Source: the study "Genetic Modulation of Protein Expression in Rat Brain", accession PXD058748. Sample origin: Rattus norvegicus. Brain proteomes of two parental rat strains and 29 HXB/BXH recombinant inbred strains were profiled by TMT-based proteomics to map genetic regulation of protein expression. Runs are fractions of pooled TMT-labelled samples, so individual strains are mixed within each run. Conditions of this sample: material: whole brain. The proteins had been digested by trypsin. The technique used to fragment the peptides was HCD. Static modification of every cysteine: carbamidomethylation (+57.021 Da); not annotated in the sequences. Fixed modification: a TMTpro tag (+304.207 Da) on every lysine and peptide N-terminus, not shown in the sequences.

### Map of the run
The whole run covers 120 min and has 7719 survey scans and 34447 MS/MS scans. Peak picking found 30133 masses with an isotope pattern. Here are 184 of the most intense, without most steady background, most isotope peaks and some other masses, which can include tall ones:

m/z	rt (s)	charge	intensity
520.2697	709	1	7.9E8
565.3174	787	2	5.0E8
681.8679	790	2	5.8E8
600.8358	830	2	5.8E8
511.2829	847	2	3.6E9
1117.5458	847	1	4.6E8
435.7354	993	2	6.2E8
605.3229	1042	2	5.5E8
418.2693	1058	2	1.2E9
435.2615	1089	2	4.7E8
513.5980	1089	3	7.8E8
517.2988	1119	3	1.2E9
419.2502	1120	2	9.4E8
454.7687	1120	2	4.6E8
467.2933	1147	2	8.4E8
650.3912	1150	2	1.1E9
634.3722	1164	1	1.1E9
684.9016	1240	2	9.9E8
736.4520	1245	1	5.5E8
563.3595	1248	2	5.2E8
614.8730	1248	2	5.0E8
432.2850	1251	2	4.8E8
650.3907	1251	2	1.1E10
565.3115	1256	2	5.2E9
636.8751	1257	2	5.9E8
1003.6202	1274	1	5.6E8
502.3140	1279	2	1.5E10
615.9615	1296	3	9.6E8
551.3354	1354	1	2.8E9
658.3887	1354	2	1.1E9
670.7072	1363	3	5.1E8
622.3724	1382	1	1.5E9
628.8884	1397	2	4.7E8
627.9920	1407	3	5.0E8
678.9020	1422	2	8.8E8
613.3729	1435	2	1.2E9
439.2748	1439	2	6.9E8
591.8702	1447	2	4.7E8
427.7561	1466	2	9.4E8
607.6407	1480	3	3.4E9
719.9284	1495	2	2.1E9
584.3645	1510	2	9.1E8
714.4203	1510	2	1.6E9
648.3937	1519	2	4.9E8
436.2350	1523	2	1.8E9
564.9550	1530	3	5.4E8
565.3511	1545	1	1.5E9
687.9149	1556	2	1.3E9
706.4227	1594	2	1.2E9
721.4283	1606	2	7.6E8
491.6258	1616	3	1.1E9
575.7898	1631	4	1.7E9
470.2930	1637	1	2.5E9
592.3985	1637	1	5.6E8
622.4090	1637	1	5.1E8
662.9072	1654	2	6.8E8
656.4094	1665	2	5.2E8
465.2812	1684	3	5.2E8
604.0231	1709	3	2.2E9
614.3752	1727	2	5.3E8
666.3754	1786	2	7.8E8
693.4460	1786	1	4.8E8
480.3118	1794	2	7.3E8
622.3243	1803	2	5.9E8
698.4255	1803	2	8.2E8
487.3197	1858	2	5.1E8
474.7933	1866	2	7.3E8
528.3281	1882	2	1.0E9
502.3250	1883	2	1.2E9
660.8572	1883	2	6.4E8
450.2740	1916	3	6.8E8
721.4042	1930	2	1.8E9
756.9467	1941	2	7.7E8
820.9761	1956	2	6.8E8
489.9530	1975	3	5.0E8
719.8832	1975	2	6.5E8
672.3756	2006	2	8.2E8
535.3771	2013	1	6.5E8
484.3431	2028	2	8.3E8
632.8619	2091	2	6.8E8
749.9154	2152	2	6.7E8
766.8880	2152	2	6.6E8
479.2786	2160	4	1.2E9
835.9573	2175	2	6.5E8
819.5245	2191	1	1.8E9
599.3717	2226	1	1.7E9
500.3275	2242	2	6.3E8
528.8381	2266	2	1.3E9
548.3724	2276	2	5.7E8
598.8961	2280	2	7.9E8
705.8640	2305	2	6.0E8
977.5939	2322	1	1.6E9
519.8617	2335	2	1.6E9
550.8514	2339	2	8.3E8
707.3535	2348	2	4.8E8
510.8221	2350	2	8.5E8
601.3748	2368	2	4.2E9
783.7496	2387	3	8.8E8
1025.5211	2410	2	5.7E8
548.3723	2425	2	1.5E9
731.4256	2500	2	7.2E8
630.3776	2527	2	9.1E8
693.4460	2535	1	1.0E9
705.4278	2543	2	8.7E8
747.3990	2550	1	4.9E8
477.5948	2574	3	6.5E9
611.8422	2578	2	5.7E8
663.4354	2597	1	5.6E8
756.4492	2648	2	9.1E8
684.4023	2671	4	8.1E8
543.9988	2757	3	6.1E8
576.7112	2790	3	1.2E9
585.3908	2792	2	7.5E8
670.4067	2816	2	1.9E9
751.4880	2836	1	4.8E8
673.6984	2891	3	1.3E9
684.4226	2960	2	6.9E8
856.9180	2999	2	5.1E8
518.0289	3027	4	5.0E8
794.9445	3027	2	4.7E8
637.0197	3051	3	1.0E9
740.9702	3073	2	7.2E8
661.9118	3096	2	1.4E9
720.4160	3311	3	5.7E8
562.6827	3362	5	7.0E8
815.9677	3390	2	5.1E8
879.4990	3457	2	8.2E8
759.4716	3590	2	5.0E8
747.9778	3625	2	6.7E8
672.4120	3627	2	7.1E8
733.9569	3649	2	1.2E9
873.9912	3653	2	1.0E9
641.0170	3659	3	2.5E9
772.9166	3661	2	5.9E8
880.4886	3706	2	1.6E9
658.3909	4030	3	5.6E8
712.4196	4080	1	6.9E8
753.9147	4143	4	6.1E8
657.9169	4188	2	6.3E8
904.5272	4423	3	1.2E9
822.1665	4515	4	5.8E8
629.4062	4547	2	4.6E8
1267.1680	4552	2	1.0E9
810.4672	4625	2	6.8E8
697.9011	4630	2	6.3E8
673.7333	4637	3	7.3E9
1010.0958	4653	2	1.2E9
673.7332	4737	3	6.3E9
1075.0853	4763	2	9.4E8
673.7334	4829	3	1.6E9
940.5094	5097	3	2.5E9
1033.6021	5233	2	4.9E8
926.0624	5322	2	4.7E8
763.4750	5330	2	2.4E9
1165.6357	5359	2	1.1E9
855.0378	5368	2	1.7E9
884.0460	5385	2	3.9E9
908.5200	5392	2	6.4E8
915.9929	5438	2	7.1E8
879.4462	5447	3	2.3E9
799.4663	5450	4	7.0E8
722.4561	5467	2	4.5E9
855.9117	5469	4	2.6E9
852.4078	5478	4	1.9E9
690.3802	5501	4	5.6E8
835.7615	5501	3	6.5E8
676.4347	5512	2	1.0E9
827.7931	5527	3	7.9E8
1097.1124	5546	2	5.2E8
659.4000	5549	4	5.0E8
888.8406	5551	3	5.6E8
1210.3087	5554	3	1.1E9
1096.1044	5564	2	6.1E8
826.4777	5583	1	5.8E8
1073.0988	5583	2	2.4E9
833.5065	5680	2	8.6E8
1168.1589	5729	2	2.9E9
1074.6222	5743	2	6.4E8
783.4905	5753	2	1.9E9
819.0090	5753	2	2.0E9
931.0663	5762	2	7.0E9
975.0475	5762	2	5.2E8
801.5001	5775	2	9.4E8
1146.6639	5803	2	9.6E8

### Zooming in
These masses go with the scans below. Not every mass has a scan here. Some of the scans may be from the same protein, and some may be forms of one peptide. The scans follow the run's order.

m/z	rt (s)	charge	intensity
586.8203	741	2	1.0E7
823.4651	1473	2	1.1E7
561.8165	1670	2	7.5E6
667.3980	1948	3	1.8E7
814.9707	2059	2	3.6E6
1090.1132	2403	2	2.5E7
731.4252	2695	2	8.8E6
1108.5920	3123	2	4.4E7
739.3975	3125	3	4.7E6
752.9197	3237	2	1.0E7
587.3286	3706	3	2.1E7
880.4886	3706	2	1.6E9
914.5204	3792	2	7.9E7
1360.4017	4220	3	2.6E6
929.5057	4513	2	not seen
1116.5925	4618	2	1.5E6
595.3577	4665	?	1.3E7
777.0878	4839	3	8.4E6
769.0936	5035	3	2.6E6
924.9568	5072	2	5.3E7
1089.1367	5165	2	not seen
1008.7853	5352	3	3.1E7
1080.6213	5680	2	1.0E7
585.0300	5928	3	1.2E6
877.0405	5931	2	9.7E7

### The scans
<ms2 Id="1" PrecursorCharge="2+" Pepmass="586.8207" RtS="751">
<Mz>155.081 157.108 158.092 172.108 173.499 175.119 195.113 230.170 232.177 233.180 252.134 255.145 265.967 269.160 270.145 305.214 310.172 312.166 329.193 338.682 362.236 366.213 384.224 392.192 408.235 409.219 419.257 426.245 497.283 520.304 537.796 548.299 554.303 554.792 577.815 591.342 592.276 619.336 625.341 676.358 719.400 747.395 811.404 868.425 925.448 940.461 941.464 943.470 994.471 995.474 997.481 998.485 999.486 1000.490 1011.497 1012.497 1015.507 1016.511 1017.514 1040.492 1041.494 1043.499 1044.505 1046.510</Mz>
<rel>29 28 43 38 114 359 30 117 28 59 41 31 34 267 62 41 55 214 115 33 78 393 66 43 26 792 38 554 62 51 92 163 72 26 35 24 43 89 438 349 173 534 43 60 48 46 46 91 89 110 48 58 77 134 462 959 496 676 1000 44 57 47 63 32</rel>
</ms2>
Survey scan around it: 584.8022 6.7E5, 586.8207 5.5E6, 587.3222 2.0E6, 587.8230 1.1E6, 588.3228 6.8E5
Leading candidate: GEQGAPGPR
Conf.: 0.90
Protein: Collagen type XXII alpha 1 chain (Col22a1, F1M897)
Peak assignments:
157.11: y(1)-H2O+
158.09: y(1)-NH3+
175.12: y(1)+
252.13: int(PGP)
255.15: y(2)-NH3+
305.21: tag ion
312.17: y(3)-NH3+
329.19: y(3)+
362.24: b(1)+
408.24: y(4)-H2O+
409.22: y(4)-NH3+
426.25: y(4)+
497.28: y(5)+
554.30: y(6)+
577.82: precursor-H2O++
591.34: a(3)+
619.34: b(3)+
676.36: b(4)+
719.40: a(5)+
747.40: b(5)+
811.40: y(8)+

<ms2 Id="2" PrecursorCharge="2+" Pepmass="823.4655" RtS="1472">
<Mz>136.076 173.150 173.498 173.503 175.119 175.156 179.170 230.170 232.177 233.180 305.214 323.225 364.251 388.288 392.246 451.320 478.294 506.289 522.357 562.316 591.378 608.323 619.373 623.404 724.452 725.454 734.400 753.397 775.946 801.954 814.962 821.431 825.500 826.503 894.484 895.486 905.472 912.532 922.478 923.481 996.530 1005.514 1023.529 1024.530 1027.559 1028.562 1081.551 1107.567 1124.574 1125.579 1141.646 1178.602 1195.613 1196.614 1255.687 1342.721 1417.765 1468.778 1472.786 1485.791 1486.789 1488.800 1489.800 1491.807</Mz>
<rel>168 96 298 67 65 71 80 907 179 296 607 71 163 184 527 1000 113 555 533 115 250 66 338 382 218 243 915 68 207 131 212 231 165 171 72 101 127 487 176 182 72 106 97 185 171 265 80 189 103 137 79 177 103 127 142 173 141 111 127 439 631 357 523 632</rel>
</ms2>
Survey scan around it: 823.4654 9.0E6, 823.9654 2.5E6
Leading candidate: SNLDSTTTAK
Conf.: 0.99
Protein: Transmembrane protein 271 (Tmem271, A0ABK0M7N6)
Peak assignments:
305.21: tag ion
364.25: a(1)+
392.25: b(1)+
451.32: y(1)+
478.29: a(2)+
506.29: b(2)+
522.36: y(2)+
562.32: y(8)-NH3++
591.38: a(3)+
619.37: b(3)+
623.40: y(3)+
724.45: y(4)+
734.40: b(4)+
821.43: b(5)+
825.50: y(5)+
826.50: y(5)+ isotope
894.48: a(6)+
912.53: y(6)+
922.48: b(6)+
923.48: b(6)+ isotope
1005.51: b(7)-H2O+
1023.53: b(7)+
1027.56: y(7)+
1124.57: b(8)+
1125.58: b(8)+ isotope
1195.61: b(9)+
1196.61: b(9)+ isotope

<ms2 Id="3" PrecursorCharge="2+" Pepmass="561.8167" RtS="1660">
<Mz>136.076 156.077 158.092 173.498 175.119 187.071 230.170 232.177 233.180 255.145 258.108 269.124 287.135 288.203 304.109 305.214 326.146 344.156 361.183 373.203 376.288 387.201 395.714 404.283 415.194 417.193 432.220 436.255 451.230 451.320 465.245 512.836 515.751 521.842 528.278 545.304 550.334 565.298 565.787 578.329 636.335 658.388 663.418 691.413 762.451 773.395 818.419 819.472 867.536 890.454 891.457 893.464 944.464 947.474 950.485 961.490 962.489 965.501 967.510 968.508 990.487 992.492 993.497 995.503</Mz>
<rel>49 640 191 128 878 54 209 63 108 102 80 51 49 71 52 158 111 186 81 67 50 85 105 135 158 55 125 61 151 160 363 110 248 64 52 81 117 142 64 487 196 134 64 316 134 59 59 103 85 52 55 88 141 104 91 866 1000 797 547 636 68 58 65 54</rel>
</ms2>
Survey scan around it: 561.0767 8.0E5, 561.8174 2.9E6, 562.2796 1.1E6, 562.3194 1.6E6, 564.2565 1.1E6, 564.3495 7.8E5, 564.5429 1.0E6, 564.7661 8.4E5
Leading candidate: CLIAGER
Conf.: 0.99
Protein: Sodium/hydrogen exchanger 1 (Slc9a1, P26431)
Peak assignments:
158.09: y(1)-NH3+
175.12: y(1)+
258.11: int(AGE)
287.14: y(2)-NH3+
305.21: tag ion
344.16: y(3)-NH3+
361.18: y(3)+
415.19: y(4)-NH3+
432.22: y(4)+
465.25: b(1)+
528.28: y(5)-NH3+
545.30: y(5)+
550.33: a(2)+
578.33: b(2)+
658.39: y(6)+
663.42: a(3)+
691.41: b(3)+
762.45: b(4)+
819.47: b(5)+

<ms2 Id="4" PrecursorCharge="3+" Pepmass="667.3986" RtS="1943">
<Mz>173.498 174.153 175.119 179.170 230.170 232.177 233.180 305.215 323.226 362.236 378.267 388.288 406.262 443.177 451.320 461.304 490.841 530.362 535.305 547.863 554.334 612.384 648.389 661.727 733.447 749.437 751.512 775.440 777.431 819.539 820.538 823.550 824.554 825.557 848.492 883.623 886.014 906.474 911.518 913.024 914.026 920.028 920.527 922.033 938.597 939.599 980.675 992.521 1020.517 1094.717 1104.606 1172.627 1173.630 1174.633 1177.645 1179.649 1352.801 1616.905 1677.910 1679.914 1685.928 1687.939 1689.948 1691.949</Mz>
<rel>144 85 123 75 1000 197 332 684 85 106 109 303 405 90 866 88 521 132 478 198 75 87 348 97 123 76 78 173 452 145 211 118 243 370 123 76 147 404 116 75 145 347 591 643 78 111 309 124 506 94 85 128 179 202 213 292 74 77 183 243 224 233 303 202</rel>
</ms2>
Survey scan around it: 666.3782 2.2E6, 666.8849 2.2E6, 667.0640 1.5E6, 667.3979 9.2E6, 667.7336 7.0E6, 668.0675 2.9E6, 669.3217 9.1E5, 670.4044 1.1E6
Leading candidate: TELEENPKK
Conf.: 0.99
Protein: Phosducin-like protein 3 (Pdcl3, Q4KLJ8)
Peak assignments:
305.22: tag ion
378.27: a(1)+
406.26: b(1)+
451.32: y(1)+
490.84: y(3)++
535.31: b(2)+
547.86: y(4)++
612.38: y(5)++
648.39: b(3)+
661.73: precursor-NH3+++
733.45: y(7)++
749.44: a(4)+
775.44: b(8)++
777.43: b(4)+
883.62: y(2)+
906.47: b(5)+
980.68: y(3)+
992.52: a(6)+
1020.52: b(6)+
1094.72: y(4)+
1352.80: y(6)+

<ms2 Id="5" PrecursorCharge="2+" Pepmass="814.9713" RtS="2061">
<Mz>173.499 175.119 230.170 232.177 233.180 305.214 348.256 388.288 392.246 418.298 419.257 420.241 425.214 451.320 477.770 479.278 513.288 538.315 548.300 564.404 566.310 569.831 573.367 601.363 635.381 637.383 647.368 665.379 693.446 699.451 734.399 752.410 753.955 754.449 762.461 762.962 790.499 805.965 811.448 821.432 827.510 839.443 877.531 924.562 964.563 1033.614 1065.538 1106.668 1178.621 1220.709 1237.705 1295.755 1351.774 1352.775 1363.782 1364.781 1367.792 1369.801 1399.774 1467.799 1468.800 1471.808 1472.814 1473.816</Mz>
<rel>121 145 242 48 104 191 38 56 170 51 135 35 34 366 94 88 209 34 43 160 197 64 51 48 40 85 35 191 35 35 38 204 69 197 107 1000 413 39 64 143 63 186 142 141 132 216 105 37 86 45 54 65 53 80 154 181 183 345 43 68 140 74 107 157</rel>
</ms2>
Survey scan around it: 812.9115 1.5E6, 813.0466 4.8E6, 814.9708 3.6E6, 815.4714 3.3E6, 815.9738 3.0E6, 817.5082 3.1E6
Leading candidate: SSSVSSPELK
Conf.: 0.99
Protein: Serine/arginine repetitive matrix 2 (Srrm2, A0A8I6A2Y2)
Peak assignments:
305.21: tag ion
392.25: b(1)+
451.32: y(1)+
479.28: b(2)+
538.32: a(3)+
548.30: b(3)-H2O+
564.40: y(2)+
566.31: b(3)+
637.38: a(4)+
647.37: b(4)-H2O+
665.38: b(4)+
693.45: y(3)+
734.40: b(5)-H2O+
752.41: b(5)+
790.50: y(4)+
805.97: precursor-H2O++
811.45: a(6)+
821.43: b(6)-H2O+
839.44: b(6)+
877.53: y(5)+
964.56: y(6)+
1065.54: b(8)+
1178.62: b(9)+
1237.71: y(9)+

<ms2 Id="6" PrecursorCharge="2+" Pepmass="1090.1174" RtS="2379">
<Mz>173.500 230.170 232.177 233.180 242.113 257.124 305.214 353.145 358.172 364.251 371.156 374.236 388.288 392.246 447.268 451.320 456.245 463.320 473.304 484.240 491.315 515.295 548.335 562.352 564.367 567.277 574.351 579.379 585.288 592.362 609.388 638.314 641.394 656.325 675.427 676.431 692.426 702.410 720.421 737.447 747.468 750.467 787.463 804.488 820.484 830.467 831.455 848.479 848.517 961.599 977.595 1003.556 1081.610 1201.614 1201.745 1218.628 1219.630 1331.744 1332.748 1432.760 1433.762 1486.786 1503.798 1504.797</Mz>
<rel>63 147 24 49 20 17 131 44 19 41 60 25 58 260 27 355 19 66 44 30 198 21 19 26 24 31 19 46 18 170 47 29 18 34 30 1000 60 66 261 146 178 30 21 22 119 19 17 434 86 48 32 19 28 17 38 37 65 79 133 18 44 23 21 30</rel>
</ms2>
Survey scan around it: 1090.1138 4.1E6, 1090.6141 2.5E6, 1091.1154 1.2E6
Leading candidate: SVTQQPGSEITAPQK
Conf.: 0.99
Protein: Valine--tRNA ligase (Vars1, Q04462)
Peak assignments:
242.11: int(PGS)
257.12: int(QQ)
305.21: tag ion
358.17: int(TQQ)
364.25: a(1)+
371.16: int(PGSE)
392.25: b(1)+
451.32: y(1)+
463.32: a(2)+
473.30: b(2)-H2O+
484.24: int(PGSEI)
491.32: b(2)+
562.35: y(2)-NH3+
564.37: a(3)+
574.35: b(3)-H2O+
579.38: y(2)+
585.29: int(PGSEIT)
592.36: b(3)+
676.43: y(3)+
692.43: a(4)+
702.41: b(4)-H2O+
720.42: b(4)+
747.47: y(4)+
820.48: a(5)+
830.47: b(5)-H2O+
831.46: b(5)-NH3+
848.48: b(5)+
848.52: y(5)+
961.60: y(6)+
1081.61: precursor-NH3++
1218.63: b(9)+
1331.74: y(10)+
1432.76: b(11)+
1503.80: b(12)+
1504.80: b(12)+ isotope

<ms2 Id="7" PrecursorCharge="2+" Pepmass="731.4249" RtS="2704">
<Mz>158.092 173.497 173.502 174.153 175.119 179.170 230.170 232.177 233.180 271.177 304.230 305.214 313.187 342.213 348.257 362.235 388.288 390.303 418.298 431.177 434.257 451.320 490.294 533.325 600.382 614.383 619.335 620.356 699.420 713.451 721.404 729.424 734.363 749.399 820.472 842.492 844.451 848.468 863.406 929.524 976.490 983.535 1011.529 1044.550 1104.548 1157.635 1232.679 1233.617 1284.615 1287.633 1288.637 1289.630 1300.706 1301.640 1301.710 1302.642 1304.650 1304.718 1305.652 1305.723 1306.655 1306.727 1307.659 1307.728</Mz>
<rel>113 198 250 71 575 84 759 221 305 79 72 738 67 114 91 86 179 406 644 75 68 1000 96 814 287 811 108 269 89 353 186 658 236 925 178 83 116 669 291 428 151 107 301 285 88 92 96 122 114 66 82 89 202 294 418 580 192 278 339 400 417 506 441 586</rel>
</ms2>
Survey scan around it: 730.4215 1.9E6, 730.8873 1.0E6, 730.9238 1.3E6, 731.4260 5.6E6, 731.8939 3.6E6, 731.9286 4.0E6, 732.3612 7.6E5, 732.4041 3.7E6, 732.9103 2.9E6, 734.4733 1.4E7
Leading candidate: IDSEVYK
Conf.: 0.99
Protein: Potassium/sodium hyperpolarization-activated cyclic nucleotide-gated channel 4 (Hcn4, Q9JKA7) (or a close relative)
Peak assignments:
305.21: tag ion
390.30: a(1)+
418.30: b(1)+
431.18: int(DSEV)
451.32: y(1)+
533.33: b(2)+
614.38: y(2)+
620.36: b(3)+
713.45: y(3)+
721.40: a(4)+
749.40: b(4)+
820.47: a(5)+
842.49: y(4)+
848.47: b(5)+
929.52: y(5)+
983.54: a(6)+
1011.53: b(6)+
1044.55: y(6)+
Looks chimeric with: GGAEDELQALR (2+, m/z 731.89): y(1)+ 175.12, b(3)+ 490.29, y(5)+ 600.38, b(4)+ 619.34, y(6)+ 729.42, b(5)+ 734.36, y(7)+ 844.45, b(6)+ 863.41, b(7)+ 976.49, b(8)+ 1104.55

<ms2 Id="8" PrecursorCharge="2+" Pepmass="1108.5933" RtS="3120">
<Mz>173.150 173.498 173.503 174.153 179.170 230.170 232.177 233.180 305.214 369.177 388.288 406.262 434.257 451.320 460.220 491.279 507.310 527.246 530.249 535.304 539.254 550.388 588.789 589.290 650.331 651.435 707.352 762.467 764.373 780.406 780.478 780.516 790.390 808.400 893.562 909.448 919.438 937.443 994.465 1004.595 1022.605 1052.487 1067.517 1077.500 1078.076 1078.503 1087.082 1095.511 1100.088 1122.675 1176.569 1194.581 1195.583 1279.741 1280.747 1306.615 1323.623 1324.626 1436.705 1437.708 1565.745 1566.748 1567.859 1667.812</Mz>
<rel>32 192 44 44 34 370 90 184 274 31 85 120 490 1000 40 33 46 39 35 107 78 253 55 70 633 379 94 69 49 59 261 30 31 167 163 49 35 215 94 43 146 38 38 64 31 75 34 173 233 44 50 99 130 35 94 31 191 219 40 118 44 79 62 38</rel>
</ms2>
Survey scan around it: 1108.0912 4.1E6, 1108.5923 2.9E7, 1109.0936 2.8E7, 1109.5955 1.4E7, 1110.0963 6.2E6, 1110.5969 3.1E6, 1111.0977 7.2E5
Leading candidate: ETDGTEGTVEIETVK
Conf.: 0.99
Protein: Protein phosphatase 1E (Ppm1e, Q80Z30)
Peak assignments:
305.21: tag ion
406.26: a(1)+
434.26: b(1)+
451.32: y(1)+
507.31: a(2)+
535.30: b(2)+
550.39: y(2)+
650.33: b(3)+
651.44: y(3)+
707.35: b(4)+
762.47: y(4)-H2O+
780.41: a(5)+
780.48: y(4)+
790.39: b(5)-H2O+
808.40: b(5)+
893.56: y(5)+
909.45: a(6)+
919.44: b(6)-H2O+
937.44: b(6)+
994.47: b(7)+
1004.60: y(6)-H2O+
1022.61: y(6)+
1067.52: a(8)+
1077.50: b(8)-H2O+
1078.50: b(8)-H2O+ isotope
1095.51: b(8)+
1100.09: precursor-NH3++
1176.57: b(9)-H2O+
1194.58: b(9)+
1195.58: b(9)+ isotope
1279.74: y(9)+
1323.62: b(10)+
1324.63: b(10)+ isotope
1436.71: b(11)+
1565.75: b(12)+
1566.75: b(12)+ isotope

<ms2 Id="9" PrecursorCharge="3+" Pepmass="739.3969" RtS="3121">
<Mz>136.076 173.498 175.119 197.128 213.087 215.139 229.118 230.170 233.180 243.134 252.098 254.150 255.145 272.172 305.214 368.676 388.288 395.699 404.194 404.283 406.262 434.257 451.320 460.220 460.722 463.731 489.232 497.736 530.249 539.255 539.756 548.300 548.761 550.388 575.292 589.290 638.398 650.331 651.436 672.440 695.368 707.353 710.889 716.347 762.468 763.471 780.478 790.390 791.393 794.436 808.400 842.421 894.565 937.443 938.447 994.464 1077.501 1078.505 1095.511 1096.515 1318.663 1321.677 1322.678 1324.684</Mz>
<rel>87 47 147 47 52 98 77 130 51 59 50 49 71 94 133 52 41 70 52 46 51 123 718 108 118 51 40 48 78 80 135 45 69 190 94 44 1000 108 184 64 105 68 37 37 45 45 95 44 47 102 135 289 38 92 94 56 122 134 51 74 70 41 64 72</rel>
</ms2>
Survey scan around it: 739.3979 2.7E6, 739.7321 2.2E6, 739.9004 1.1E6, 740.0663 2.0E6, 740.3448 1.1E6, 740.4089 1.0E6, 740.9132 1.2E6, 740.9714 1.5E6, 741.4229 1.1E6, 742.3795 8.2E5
The same neutral mass as scan 8, at another charge and at about the same time. The peaks in common include that scan's b(5)+, b(6)+, b(7)+, b(8)+, y(1)+, y(2)+, y(3)+ and y(4)+.
Leading candidate: ETDGTEGTVEIETVK
Conf.: 0.99
Protein: Protein phosphatase 1E (Ppm1e, Q80Z30)
Peak assignments:
305.21: tag ion
406.26: a(1)+
434.26: b(1)+
451.32: y(1)+
550.39: y(2)+
650.33: b(3)+
651.44: y(3)+
707.35: b(4)+
762.47: y(4)-H2O+
780.48: y(4)+
790.39: b(5)-H2O+
808.40: b(5)+
937.44: b(6)+
938.45: b(6)+ isotope
994.46: b(7)+
1077.50: b(8)-H2O+
1078.51: b(8)-H2O+ isotope
1095.51: b(8)+

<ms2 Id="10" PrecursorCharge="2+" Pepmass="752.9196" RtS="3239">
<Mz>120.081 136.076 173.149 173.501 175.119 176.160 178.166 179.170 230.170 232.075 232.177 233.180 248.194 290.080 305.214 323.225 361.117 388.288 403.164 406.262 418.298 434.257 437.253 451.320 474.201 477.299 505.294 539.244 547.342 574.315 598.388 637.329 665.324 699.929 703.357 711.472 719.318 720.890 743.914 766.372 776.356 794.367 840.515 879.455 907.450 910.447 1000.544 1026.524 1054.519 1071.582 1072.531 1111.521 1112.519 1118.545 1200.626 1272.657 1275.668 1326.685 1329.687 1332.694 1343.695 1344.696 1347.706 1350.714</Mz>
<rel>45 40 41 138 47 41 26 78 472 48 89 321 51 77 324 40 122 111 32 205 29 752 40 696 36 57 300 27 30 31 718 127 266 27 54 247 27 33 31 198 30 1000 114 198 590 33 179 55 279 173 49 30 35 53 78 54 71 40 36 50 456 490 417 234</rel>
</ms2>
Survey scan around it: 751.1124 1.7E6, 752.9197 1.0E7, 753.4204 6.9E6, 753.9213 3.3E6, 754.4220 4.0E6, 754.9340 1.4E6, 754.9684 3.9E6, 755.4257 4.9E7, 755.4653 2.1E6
Leading candidate: EACEIFK
Conf.: 0.99
Protein: Rho GTPase-activating protein 39 (Arhgap39, A6HSD4)
Peak assignments:
120.08: Imm-F
232.08: int(AC)
290.08: int(CE)
305.21: tag ion
361.12: int(ACE)
403.16: int(CEI)
406.26: a(1)+
434.26: b(1)+
451.32: y(1)+
474.20: int(ACEI)
477.30: a(2)+
505.29: b(2)+
598.39: y(2)+
637.33: a(3)+
665.32: b(3)+
711.47: y(3)+
743.91: precursor-H2O++
766.37: a(4)+
776.36: b(4)-H2O+
794.37: b(4)+
840.52: y(4)+
879.46: a(5)+
907.45: b(5)+
1000.54: y(5)+
1026.52: a(6)+
1054.52: b(6)+
1071.58: y(6)+

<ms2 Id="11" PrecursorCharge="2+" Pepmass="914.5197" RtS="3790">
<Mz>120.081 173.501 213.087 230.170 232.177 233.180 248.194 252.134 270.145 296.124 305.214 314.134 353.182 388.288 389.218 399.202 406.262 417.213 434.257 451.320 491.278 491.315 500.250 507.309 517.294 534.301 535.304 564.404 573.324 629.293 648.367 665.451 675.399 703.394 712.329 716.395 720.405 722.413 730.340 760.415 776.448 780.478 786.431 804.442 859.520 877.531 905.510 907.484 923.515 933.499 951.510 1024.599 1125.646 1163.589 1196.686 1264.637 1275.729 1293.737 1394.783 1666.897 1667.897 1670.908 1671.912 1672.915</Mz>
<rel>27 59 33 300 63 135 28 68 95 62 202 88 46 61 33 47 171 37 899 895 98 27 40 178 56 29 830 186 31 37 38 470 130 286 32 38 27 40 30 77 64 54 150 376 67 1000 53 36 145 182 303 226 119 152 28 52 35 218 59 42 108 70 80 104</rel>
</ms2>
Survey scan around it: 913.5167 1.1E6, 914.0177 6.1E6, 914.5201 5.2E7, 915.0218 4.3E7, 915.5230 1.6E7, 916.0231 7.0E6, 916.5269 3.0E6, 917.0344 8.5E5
Leading candidate: ETPATFPDTIK
Conf.: 0.99
Protein: Neurobeachin (Nbea, A0A8I6AP41)
Peak assignments:
120.08: Imm-F
213.09: int(PD)
252.13: int(TPA-H2O)
270.15: int(TPA)
296.12: int(PDT-H2O)
305.21: tag ion
314.13: int(PDT)
406.26: a(1)+
417.21: int(PATF)
434.26: b(1)+
451.32: y(1)+
507.31: a(2)+
517.29: b(2)-H2O+
535.30: b(2)+
564.40: y(2)+
629.29: int(PATFPD)
665.45: y(3)+
675.40: a(4)+
703.39: b(4)+
776.45: a(5)+
780.48: y(4)+
786.43: b(5)-H2O+
804.44: b(5)+
859.52: y(5)-H2O+
877.53: y(5)+
905.51: precursor-H2O++
923.52: a(6)+
933.50: b(6)-H2O+
951.51: b(6)+
1024.60: y(6)+
1125.65: y(7)+
1163.59: b(8)+
1196.69: y(8)+
1264.64: b(9)+
1275.73: y(9)-H2O+
1293.74: y(9)+
1394.78: y(10)+

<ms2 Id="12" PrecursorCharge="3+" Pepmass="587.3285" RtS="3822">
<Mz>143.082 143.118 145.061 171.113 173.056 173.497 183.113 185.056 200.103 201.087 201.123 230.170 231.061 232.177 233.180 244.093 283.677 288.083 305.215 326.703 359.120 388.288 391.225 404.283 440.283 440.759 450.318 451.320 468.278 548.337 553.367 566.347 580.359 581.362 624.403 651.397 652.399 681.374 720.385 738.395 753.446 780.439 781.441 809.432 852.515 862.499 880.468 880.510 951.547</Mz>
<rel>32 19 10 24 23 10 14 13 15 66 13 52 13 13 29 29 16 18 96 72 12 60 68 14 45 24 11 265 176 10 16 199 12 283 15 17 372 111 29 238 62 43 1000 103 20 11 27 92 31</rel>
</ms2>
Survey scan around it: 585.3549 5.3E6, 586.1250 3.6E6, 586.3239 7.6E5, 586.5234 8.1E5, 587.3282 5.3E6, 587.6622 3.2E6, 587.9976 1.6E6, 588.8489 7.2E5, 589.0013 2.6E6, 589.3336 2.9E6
Leading candidate: YLAEVAAGDDK
Conf.: 0.99
Protein: 14-3-3 protein zeta/delta (Ywhaz, P63102)
Peak assignments:
143.08: int(AA)
143.12: int(VA-CO)
145.06: int(GD-CO)
171.11: int(VA)
173.06: int(GD)
200.10: int(AAG)
201.09: int(AE)
231.06: int(DD)
244.09: int(AGD)
283.68: y(2)++
288.08: int(GDD)
305.22: tag ion
359.12: int(AGDD)
440.28: a(1)+
451.32: y(1)+
468.28: b(1)+
548.34: y(2)-H2O+
553.37: a(2)+
566.35: y(2)+
581.36: b(2)+
624.40: a(3)+
652.40: b(3)+
681.37: y(3)+
720.39: y(4)-H2O+
738.40: y(4)+
753.45: a(4)+
781.44: b(4)+
809.43: y(5)+
852.52: a(5)+
862.50: b(5)-H2O+
880.47: y(6)+
880.51: b(5)+
951.55: b(6)+

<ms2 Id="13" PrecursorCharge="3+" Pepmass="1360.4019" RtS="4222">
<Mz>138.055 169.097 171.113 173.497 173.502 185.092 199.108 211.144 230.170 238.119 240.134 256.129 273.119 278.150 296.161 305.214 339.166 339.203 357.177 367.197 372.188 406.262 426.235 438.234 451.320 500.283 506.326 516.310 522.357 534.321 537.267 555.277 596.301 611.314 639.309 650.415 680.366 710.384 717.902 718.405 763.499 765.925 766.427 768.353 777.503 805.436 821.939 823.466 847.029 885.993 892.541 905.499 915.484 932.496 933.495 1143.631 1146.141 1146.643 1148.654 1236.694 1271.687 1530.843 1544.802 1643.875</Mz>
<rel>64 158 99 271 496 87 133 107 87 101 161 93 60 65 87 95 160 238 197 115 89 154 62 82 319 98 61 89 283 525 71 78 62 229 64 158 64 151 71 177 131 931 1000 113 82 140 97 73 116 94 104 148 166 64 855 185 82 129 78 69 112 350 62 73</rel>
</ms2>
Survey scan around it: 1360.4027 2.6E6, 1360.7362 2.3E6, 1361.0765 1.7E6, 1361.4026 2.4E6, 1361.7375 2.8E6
Leading candidate: TQPSSQPLQSGQVLPSATPTPAAPPTSQQELQAK
Conf.: 0.90
Protein: Nuclear receptor coactivator 5 (Ncoa5, A0A8I6AHM9)
Peak assignments:
169.10: int(PA)
171.11: int(TP-CO)
185.09: int(PS)
199.11: int(TP)
211.14: int(PL)
238.12: int(PSA-H2O)
240.13: int(PAA)
256.13: int(PSA)
273.12: int(QSG)
278.15: int(PTP-H2O)
296.16: int(PTP)
305.21: tag ion
339.20: int(QPL)
357.18: int(PSAT)
367.20: int(PTPA)
372.19: int(SGQV)
406.26: b(1)+
426.24: int(SQPL)
438.23: int(PTPAA)
451.32: y(1)+
506.33: a(2)+
516.31: b(2)-H2O+
522.36: y(2)+
534.32: b(2)+
555.28: int(PSATPT)
611.31: int(PLQSGQ)
639.31: int(PPTSQQ)
650.42: y(3)+
718.41: b(4)+
763.50: y(4)+
765.93: y(11)++
766.43: y(11)++ isotope
805.44: b(5)+
892.54: y(5)+
905.50: a(6)+
915.48: b(6)-H2O+
933.50: b(6)+
1143.63: b(8)+
1148.65: y(7)+
1271.69: b(9)+
1530.84: y(11)+

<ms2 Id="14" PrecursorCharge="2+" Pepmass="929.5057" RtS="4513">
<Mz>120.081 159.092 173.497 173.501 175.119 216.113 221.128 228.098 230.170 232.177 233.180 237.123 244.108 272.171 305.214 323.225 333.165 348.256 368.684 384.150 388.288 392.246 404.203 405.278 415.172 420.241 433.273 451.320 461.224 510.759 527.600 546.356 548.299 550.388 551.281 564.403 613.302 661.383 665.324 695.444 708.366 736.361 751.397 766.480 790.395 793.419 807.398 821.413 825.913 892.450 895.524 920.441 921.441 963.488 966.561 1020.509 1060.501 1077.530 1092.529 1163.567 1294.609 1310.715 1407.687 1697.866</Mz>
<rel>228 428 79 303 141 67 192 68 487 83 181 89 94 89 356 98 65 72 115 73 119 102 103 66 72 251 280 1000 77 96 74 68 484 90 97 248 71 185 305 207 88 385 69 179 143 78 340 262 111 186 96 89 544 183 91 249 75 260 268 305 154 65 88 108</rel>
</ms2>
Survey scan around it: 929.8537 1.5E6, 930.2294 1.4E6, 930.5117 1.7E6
Leading candidate: QDLCAAEAMIK
Conf.: 0.99
Protein: D-ribitol-5-phosphate cytidylyltransferase (Crppa, Q5S6T3)
Peak assignments:
305.21: tag ion
405.28: a(1)+
433.27: b(1)+
451.32: y(1)+
548.30: b(2)+
564.40: y(2)+
661.38: b(3)+
695.44: y(3)+
766.48: y(4)+
793.42: a(4)+
821.41: b(4)+
892.45: b(5)+
895.52: y(5)+
963.49: b(6)+
966.56: y(6)+
1092.53: b(7)+
1163.57: b(8)+
1294.61: b(9)+
1310.72: y(9)+
1407.69: b(10)+

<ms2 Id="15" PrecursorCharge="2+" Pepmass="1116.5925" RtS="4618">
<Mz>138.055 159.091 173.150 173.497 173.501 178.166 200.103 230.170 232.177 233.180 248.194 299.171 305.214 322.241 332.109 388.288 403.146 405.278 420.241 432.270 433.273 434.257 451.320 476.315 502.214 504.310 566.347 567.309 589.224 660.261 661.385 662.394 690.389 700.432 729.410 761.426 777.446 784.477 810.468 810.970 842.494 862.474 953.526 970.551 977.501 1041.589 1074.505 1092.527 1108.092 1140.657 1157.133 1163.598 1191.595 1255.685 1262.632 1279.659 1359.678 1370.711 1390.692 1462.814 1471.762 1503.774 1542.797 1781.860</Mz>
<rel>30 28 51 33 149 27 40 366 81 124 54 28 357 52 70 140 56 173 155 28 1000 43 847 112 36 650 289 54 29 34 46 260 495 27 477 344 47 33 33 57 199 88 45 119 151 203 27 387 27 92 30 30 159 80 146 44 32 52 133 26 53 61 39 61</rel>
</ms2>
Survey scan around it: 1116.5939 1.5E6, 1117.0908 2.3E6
Leading candidate: QAWATDDVAQIYDK
Conf.: 0.99
Protein: CCR4-NOT transcription complex, subunit 1 (Cnot1, G3V7M0)
Peak assignments:
159.09: Imm-W
200.10: int(AQ)
299.17: int(VAQ)
305.21: tag ion
332.11: int(TDD)
403.15: int(ATDD)
405.28: a(1)+
433.27: b(1)+
451.32: y(1)+
476.32: a(2)+
504.31: b(2)+
566.35: y(2)+
662.39: a(3)+
690.39: b(3)+
729.41: y(3)+
761.43: b(4)+
842.49: y(4)+
862.47: b(5)+
953.53: y(5)-NH3+
970.55: y(5)+
977.50: b(6)+
1041.59: y(6)+
1092.53: b(7)+
1140.66: y(7)+
1163.60: a(8)+
1191.60: b(8)+
1255.69: y(8)+
1262.63: b(9)+
1370.71: y(9)+
1390.69: b(10)+
1471.76: y(10)+
1503.77: b(11)+
1542.80: y(11)+
1781.86: b(13)+

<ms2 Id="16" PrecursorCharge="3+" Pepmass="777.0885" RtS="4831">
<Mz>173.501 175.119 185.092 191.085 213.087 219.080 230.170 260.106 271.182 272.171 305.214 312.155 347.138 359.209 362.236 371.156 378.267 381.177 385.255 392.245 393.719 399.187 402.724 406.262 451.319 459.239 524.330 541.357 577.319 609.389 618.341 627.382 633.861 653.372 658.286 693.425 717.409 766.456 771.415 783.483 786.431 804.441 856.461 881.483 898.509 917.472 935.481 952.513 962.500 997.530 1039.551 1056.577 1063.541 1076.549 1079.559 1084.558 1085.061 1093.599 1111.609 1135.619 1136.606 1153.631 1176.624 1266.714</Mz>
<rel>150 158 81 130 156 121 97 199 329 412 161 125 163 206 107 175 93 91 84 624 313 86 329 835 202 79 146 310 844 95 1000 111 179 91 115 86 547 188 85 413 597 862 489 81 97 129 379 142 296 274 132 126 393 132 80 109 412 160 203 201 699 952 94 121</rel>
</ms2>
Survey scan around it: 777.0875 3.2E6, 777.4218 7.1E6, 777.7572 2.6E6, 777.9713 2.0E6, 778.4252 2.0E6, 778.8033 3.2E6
Leading candidate: TPDVSMQLPSADLELRPR
Conf.: 0.99
Protein: AHNAK nucleoprotein 2 (Ahnak2, A0A8I6AAE1)
Peak assignments:
175.12: y(1)+
185.09: int(PS)
191.09: int(SM-CO)
213.09: int(PD)
219.08: int(SM)
260.11: int(MQ)
271.18: y(4)++
272.17: y(2)+
305.21: tag ion
312.16: int(PDV)
347.14: int(SMQ)
371.16: int(PSAD)
378.27: a(1)+
392.25: y(6)++
399.19: int(PDVS)
406.26: b(1)+
524.33: y(4)-NH3+
541.36: y(4)+
577.32: y(10)++
618.34: b(3)+
633.86: y(11)++
653.37: y(5)-NH3+
658.29: int(PDVSMQ)
717.41: b(4)+
766.46: y(6)-NH3+
771.42: precursor-NH3+++
783.48: y(6)+
786.43: b(5)-H2O+
804.44: b(5)+
856.46: y(15)++
881.48: y(7)-NH3+
898.51: y(7)+
917.47: b(6)-H2O+
935.48: b(6)+
952.51: y(8)-NH3+
962.50: y(17)++
1039.55: y(9)-NH3+
1056.58: y(9)+
1063.54: b(7)+
1135.62: y(10)-H2O+
1136.61: y(10)-NH3+
1153.63: y(10)+
1176.62: b(8)+
1266.71: y(11)+

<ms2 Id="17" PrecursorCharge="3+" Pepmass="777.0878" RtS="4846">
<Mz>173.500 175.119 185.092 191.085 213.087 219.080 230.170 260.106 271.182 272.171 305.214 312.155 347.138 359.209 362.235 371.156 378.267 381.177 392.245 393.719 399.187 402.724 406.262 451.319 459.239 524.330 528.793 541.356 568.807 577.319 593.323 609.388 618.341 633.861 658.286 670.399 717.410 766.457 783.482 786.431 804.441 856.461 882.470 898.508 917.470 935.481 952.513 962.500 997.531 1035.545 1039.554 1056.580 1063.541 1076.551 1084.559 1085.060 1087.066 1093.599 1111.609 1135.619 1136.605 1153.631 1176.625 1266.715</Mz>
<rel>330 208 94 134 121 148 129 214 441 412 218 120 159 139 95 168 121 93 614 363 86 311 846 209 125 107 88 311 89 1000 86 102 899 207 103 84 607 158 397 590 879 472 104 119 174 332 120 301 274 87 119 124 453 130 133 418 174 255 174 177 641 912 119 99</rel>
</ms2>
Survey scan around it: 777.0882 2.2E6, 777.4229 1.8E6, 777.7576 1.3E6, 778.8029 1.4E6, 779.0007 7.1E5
The same precursor as scan 16 and at about the same time. Recurring here: scan 16's y(7)+, y(9)+, y(10)+, y(10)++, y(11)+, y(11)++, y(15)++ and y(17)++.
Leading candidate: TPDVSMQLPSADLELRPR
Conf.: 0.99
Protein: AHNAK nucleoprotein 2 (Ahnak2, A0A8I6AAE1)
Peak assignments:
175.12: y(1)+
185.09: int(PS)
191.09: int(SM-CO)
213.09: int(PD)
219.08: int(SM)
260.11: int(MQ)
271.18: y(4)++
272.17: y(2)+
305.21: tag ion
312.16: int(PDV)
347.14: int(SMQ)
371.16: int(PSAD)
378.27: a(1)+
392.25: y(6)++
399.19: int(PDVS)
406.26: b(1)+
524.33: y(4)-NH3+
528.79: y(9)++
541.36: y(4)+
568.81: y(10)-NH3++
577.32: y(10)++
618.34: b(3)+
633.86: y(11)++
658.29: int(PDVSMQ)
670.40: y(5)+
717.41: b(4)+
766.46: y(6)-NH3+
783.48: y(6)+
786.43: b(5)-H2O+
804.44: b(5)+
856.46: y(15)++
898.51: y(7)+
917.47: b(6)-H2O+
935.48: b(6)+
952.51: y(8)-NH3+
962.50: y(17)++
1035.55: a(7)+
1039.55: y(9)-NH3+
1056.58: y(9)+
1063.54: b(7)+
1135.62: y(10)-H2O+
1136.61: y(10)-NH3+
1153.63: y(10)+
1176.63: b(8)+
1266.72: y(11)+

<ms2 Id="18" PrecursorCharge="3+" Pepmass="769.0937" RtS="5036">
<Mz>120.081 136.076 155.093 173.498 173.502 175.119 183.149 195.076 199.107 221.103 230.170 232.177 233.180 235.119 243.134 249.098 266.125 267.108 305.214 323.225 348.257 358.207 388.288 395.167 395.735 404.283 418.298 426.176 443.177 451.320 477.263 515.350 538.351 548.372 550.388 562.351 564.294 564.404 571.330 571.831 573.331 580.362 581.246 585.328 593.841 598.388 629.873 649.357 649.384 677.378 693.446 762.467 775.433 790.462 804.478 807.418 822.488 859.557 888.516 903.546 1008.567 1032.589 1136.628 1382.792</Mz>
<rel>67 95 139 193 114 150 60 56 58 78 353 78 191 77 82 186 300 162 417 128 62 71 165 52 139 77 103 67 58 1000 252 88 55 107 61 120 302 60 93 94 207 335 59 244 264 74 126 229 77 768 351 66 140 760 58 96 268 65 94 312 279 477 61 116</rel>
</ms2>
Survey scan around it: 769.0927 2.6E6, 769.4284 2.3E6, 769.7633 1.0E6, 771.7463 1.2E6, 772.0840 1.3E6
Leading candidate: GDSLILEHQWELEK
Conf.: 0.99
Protein: Kinesin-like protein KIF1B (Kif1b, O88658)
Peak assignments:
243.13: int(LE)
249.10: int(EH-H2O)
266.13: int(HQ)
267.11: int(EH)
305.21: tag ion
395.17: int(EHQ)
451.32: y(1)+
477.26: b(2)+
562.35: y(2)-H2O+
564.29: b(3)+
580.36: y(2)+
581.25: int(EHQW)
585.33: b(8)++
649.36: b(9)++
649.38: a(4)+
677.38: b(4)+
693.45: y(3)+
762.47: a(5)+
790.46: b(5)+
804.48: y(4)-H2O+
822.49: y(4)+
903.55: b(6)+
1008.57: y(5)+
1032.59: b(7)+
1136.63: y(6)+

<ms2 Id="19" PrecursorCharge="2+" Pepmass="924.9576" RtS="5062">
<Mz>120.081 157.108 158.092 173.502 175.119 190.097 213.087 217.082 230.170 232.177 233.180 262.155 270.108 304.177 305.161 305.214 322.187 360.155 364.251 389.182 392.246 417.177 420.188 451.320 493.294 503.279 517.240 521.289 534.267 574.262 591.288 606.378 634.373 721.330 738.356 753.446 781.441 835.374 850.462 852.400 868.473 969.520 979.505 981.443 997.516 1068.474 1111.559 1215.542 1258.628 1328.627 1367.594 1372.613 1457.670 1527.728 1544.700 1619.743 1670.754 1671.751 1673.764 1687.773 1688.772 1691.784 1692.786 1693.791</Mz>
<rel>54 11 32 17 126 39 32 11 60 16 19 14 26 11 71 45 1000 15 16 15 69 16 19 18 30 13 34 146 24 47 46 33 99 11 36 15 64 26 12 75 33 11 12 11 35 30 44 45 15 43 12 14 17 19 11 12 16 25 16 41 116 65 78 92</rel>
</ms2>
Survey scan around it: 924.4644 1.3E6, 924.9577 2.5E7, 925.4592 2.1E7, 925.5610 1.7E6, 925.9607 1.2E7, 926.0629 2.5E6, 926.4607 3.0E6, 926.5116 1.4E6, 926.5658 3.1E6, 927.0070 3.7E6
Leading candidate: SEIFSENFGPDFR
Conf.: 0.99
Protein: Solute carrier family 12 member 2 (Slc12a2, E9PTX9)
Peak assignments:
120.08: Imm-F
157.11: y(1)-H2O+
158.09: y(1)-NH3+
175.12: y(1)+
213.09: int(PD)
217.08: int(SE)
270.11: int(GPD)
304.18: y(2)-H2O+
305.16: y(2)-NH3+
305.21: tag ion
322.19: y(2)+
360.16: int(PDF)
364.25: a(1)+
392.25: b(1)+
417.18: int(FGPD)
420.19: y(3)-NH3+
493.29: a(2)+
503.28: b(2)-H2O+
517.24: y(4)-NH3+
521.29: b(2)+
534.27: y(4)+
574.26: y(5)-NH3+
591.29: y(5)+
606.38: a(3)+
634.37: b(3)+
721.33: y(6)-NH3+
738.36: y(6)+
753.45: a(4)+
781.44: b(4)+
835.37: y(7)-NH3+
850.46: b(5)-H2O+
852.40: y(7)+
868.47: b(5)+
969.52: a(6)+
979.51: b(6)-H2O+
981.44: y(8)+
997.52: b(6)+
1068.47: y(9)+
1111.56: b(7)+
1215.54: y(10)+
1258.63: b(8)+
1328.63: y(11)+
1457.67: y(12)+
1527.73: b(11)+

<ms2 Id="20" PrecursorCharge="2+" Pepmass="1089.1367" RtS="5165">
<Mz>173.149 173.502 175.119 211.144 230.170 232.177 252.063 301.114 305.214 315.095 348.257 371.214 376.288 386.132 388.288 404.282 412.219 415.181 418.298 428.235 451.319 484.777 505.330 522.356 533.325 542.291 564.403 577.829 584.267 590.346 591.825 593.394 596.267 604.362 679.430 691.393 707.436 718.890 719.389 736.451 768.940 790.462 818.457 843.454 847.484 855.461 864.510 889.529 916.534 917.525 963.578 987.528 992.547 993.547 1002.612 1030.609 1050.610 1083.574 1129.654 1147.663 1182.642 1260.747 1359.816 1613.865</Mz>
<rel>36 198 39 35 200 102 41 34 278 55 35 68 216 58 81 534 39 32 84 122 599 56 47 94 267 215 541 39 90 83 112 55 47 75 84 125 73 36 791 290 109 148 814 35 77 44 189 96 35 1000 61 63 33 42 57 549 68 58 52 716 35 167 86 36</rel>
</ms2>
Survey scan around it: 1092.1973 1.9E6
Leading candidate: VEGEVVLPSVQGDLK
Conf.: 0.99
Protein: AHNAK nucleoprotein 2 (Ahnak2, A0A8I6AAE1)
Peak assignments:
211.14: int(LP)
301.11: int(QGD)
305.21: tag ion
376.29: a(1)+
404.28: b(1)+
412.22: int(PSVQ)
415.18: int(EGEV)
451.32: y(1)+
505.33: a(2)+
533.33: b(2)+
564.40: y(2)+
584.27: int(PSVQGD)
590.35: b(3)+
679.43: y(3)+
691.39: a(4)+
719.39: b(4)+
736.45: y(4)+
790.46: a(5)+
818.46: b(5)+
847.48: y(5)-NH3+
864.51: y(5)+
889.53: a(6)+
917.53: b(6)+
963.58: y(6)+
1002.61: a(7)+
1030.61: b(7)+
1050.61: y(7)+
1129.65: y(8)-H2O+
1147.66: y(8)+
1260.75: y(9)+
1359.82: y(10)+
1613.87: b(13)+

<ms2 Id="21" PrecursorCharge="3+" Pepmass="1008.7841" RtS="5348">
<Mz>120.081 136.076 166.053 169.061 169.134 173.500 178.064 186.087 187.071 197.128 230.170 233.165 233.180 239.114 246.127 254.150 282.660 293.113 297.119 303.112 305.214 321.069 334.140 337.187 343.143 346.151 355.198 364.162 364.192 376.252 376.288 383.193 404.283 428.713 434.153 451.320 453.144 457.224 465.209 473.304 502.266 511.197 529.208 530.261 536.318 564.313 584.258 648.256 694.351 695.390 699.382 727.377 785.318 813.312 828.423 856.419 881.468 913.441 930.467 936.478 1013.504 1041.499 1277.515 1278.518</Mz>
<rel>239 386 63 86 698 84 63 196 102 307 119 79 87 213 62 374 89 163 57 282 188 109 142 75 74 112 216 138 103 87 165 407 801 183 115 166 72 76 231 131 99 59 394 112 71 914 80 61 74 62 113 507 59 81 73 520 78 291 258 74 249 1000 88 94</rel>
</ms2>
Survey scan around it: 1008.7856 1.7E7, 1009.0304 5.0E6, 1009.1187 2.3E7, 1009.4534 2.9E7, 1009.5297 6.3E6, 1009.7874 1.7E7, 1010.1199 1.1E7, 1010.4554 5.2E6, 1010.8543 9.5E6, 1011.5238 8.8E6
Leading candidate: VCYEGQPVGEFICCLQNHPEHM(ox)
Conf.: 0.85
Close rivals: something unlisted (confidence 0.15)
Protein: Glycerol-3-phosphate dehydrogenase [NAD(+)], cytoplasmic (Gpd1, O35077)
Peak assignments:
120.08: Imm-F
136.08: Imm-Y
166.05: y(1)+
169.06: int(EG-H2O)
169.13: int(PV-CO)
186.09: int(GQ)
187.07: int(EG)
197.13: int(PV)
239.11: y(2)-CH4SO+
254.15: int(PVG)
293.11: int(YE)
303.11: y(2)+
305.21: tag ion
321.07: int(CC)
334.14: int(GEF)
346.15: int(HPE-H2O)
364.16: int(HPE)
376.29: a(1)+
383.19: int(PVGE)
404.28: b(1)+
434.15: int(ICC)
453.14: int(CYE)
465.21: y(4)-CH4SO+
511.20: y(4)-H2O+
529.21: y(4)+
530.26: int(PVGEF)
536.32: a(2)+
564.31: b(2)+
648.26: y(5)-H2O+
699.38: a(3)+
727.38: b(3)+
828.42: a(4)+
856.42: b(4)+
913.44: b(5)+
1013.50: a(6)+
1041.50: b(6)+
1277.52: y(10)-CH4SO+
1278.52: y(10)-CH4SO+ isotope

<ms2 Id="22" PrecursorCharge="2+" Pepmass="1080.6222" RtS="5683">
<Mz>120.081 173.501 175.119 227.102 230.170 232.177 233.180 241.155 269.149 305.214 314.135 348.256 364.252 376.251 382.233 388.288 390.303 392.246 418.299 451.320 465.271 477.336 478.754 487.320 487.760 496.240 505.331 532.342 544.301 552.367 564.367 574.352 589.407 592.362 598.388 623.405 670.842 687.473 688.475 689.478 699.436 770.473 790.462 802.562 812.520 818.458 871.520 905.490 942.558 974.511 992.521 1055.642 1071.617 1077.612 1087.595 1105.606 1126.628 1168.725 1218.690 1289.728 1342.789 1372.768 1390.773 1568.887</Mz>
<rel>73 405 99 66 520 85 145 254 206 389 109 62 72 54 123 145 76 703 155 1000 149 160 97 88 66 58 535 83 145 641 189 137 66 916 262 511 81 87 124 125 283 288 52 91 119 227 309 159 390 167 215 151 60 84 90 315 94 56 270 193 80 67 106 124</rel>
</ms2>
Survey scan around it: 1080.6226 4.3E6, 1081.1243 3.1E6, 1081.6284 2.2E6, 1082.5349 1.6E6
Leading candidate: SLSPESSLLATFATK
Conf.: 0.99
Protein: Basement membrane-specific heparan sulfate proteoglycan core protein (Lama1, D4A409)
Peak assignments:
120.08: Imm-F
227.10: int(PE)
305.21: tag ion
314.14: int(SPE)
364.25: a(1)+
392.25: b(1)+
451.32: y(1)+
477.34: a(2)+
487.32: b(2)-H2O+
505.33: b(2)+
552.37: y(2)+
564.37: a(3)+
574.35: b(3)-H2O+
592.36: b(3)+
623.41: y(3)+
770.47: y(4)+
790.46: a(5)+
818.46: b(5)+
871.52: y(5)+
905.49: b(6)+
942.56: y(6)+
974.51: b(7)-H2O+
992.52: b(7)+
1055.64: y(7)+
1071.62: precursor-H2O++
1077.61: a(8)+
1087.60: b(8)-H2O+
1105.61: b(8)+
1168.73: y(8)+
1218.69: b(9)+
1289.73: b(10)+
1342.79: y(10)+
1372.77: b(11)-H2O+
1390.77: b(11)+
1568.89: y(12)+

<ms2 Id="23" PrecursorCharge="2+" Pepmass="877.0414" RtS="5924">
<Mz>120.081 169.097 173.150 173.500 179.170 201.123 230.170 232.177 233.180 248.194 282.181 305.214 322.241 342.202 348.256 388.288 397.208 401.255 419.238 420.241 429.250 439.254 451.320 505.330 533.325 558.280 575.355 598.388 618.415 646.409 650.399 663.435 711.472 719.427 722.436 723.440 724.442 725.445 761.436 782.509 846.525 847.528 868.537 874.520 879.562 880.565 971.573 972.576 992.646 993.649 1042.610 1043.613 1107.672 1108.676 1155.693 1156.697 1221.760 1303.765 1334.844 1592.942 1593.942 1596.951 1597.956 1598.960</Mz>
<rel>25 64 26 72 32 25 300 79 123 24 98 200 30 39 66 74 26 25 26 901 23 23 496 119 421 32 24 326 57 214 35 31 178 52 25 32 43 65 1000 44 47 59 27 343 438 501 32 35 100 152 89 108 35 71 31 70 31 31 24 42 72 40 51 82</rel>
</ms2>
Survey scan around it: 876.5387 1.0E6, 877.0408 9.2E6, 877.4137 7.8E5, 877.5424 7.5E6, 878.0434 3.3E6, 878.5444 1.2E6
Leading candidate: DIIDLPALFK
Conf.: 0.99
Protein: Protein-arginine deiminase type-2 (Padi2, P20717)
Peak assignments:
120.08: Imm-F
169.10: int(PA)
282.18: int(LPA)
305.21: tag ion
342.20: int(IID)
397.21: int(DLPA)
420.24: b(1)+
429.25: int(PALF)
439.25: int(IDLP)
451.32: y(1)+
505.33: a(2)+
533.33: b(2)+
598.39: y(2)+
618.42: a(3)+
646.41: b(3)+
711.47: y(3)+
761.44: b(4)+
782.51: y(4)+
846.53: a(5)+
874.52: b(5)+
879.56: y(5)+
971.57: b(6)+
972.58: b(6)+ isotope
992.65: y(6)+
1042.61: b(7)+
1043.61: b(7)+ isotope
1107.67: y(7)+
1155.69: b(8)+

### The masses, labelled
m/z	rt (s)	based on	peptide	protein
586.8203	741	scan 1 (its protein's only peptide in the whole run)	GEQGAPGPR	Col22a1 (rests on one peptide)
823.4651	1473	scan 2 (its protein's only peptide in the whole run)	SNLDSTTTAK	Tmem271 (rests on one peptide)
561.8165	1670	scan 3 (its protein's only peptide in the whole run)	CLIAGER	Slc9a1 (rests on one peptide)
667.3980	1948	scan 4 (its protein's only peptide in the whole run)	TELEENPKK	Pdcl3 (rests on one peptide)
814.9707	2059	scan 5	SSSVSSPELK	Srrm2
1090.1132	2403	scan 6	SVTQQPGSEITAPQK	Vars1
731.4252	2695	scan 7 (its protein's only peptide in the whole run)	IDSEVYK	Hcn4 (or a close relative) (rests on one peptide)
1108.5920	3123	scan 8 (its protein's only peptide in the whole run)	ETDGTEGTVEIETVK	Ppm1e (rests on one peptide)
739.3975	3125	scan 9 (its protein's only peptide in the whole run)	ETDGTEGTVEIETVK	Ppm1e (rests on one peptide)
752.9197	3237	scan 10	EACEIFK	Arhgap39
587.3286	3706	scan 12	YLAEVAAGDDK	Ywhaz
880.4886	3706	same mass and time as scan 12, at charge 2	YLAEVAAGDDK	Ywhaz
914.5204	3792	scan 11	ETPATFPDTIK	Nbea
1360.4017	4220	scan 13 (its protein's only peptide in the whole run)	TQPSSQPLQSGQVLPSATPTPAAPPTSQQELQAK	Ncoa5 (rests on one peptide)
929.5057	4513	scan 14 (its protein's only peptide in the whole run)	QDLCAAEAMIK	Crppa (rests on one peptide)
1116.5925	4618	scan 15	QAWATDDVAQIYDK	Cnot1
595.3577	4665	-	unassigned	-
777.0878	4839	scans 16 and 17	TPDVSMQLPSADLELRPR	Ahnak2
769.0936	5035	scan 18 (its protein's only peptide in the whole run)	GDSLILEHQWELEK	Kif1b (rests on one peptide)
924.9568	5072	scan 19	SEIFSENFGPDFR	Slc12a2
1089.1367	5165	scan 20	VEGEVVLPSVQGDLK	Ahnak2
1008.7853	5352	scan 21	VCYEGQPVGEFICCLQNHPEHM(ox)	Gpd1
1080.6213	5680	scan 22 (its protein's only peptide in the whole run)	SLSPESSLLATFATK	Lama1 (rests on one peptide)
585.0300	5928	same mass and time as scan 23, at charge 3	DIIDLPALFK	Padi2
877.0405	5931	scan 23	DIIDLPALFK	Padi2

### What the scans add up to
- Scans 16, 17 and 20: 2 peptides of AHNAK nucleoprotein 2 (Ahnak2, A0A8I6AAE1). These scans cover residues 432-464 of its 7434 residues.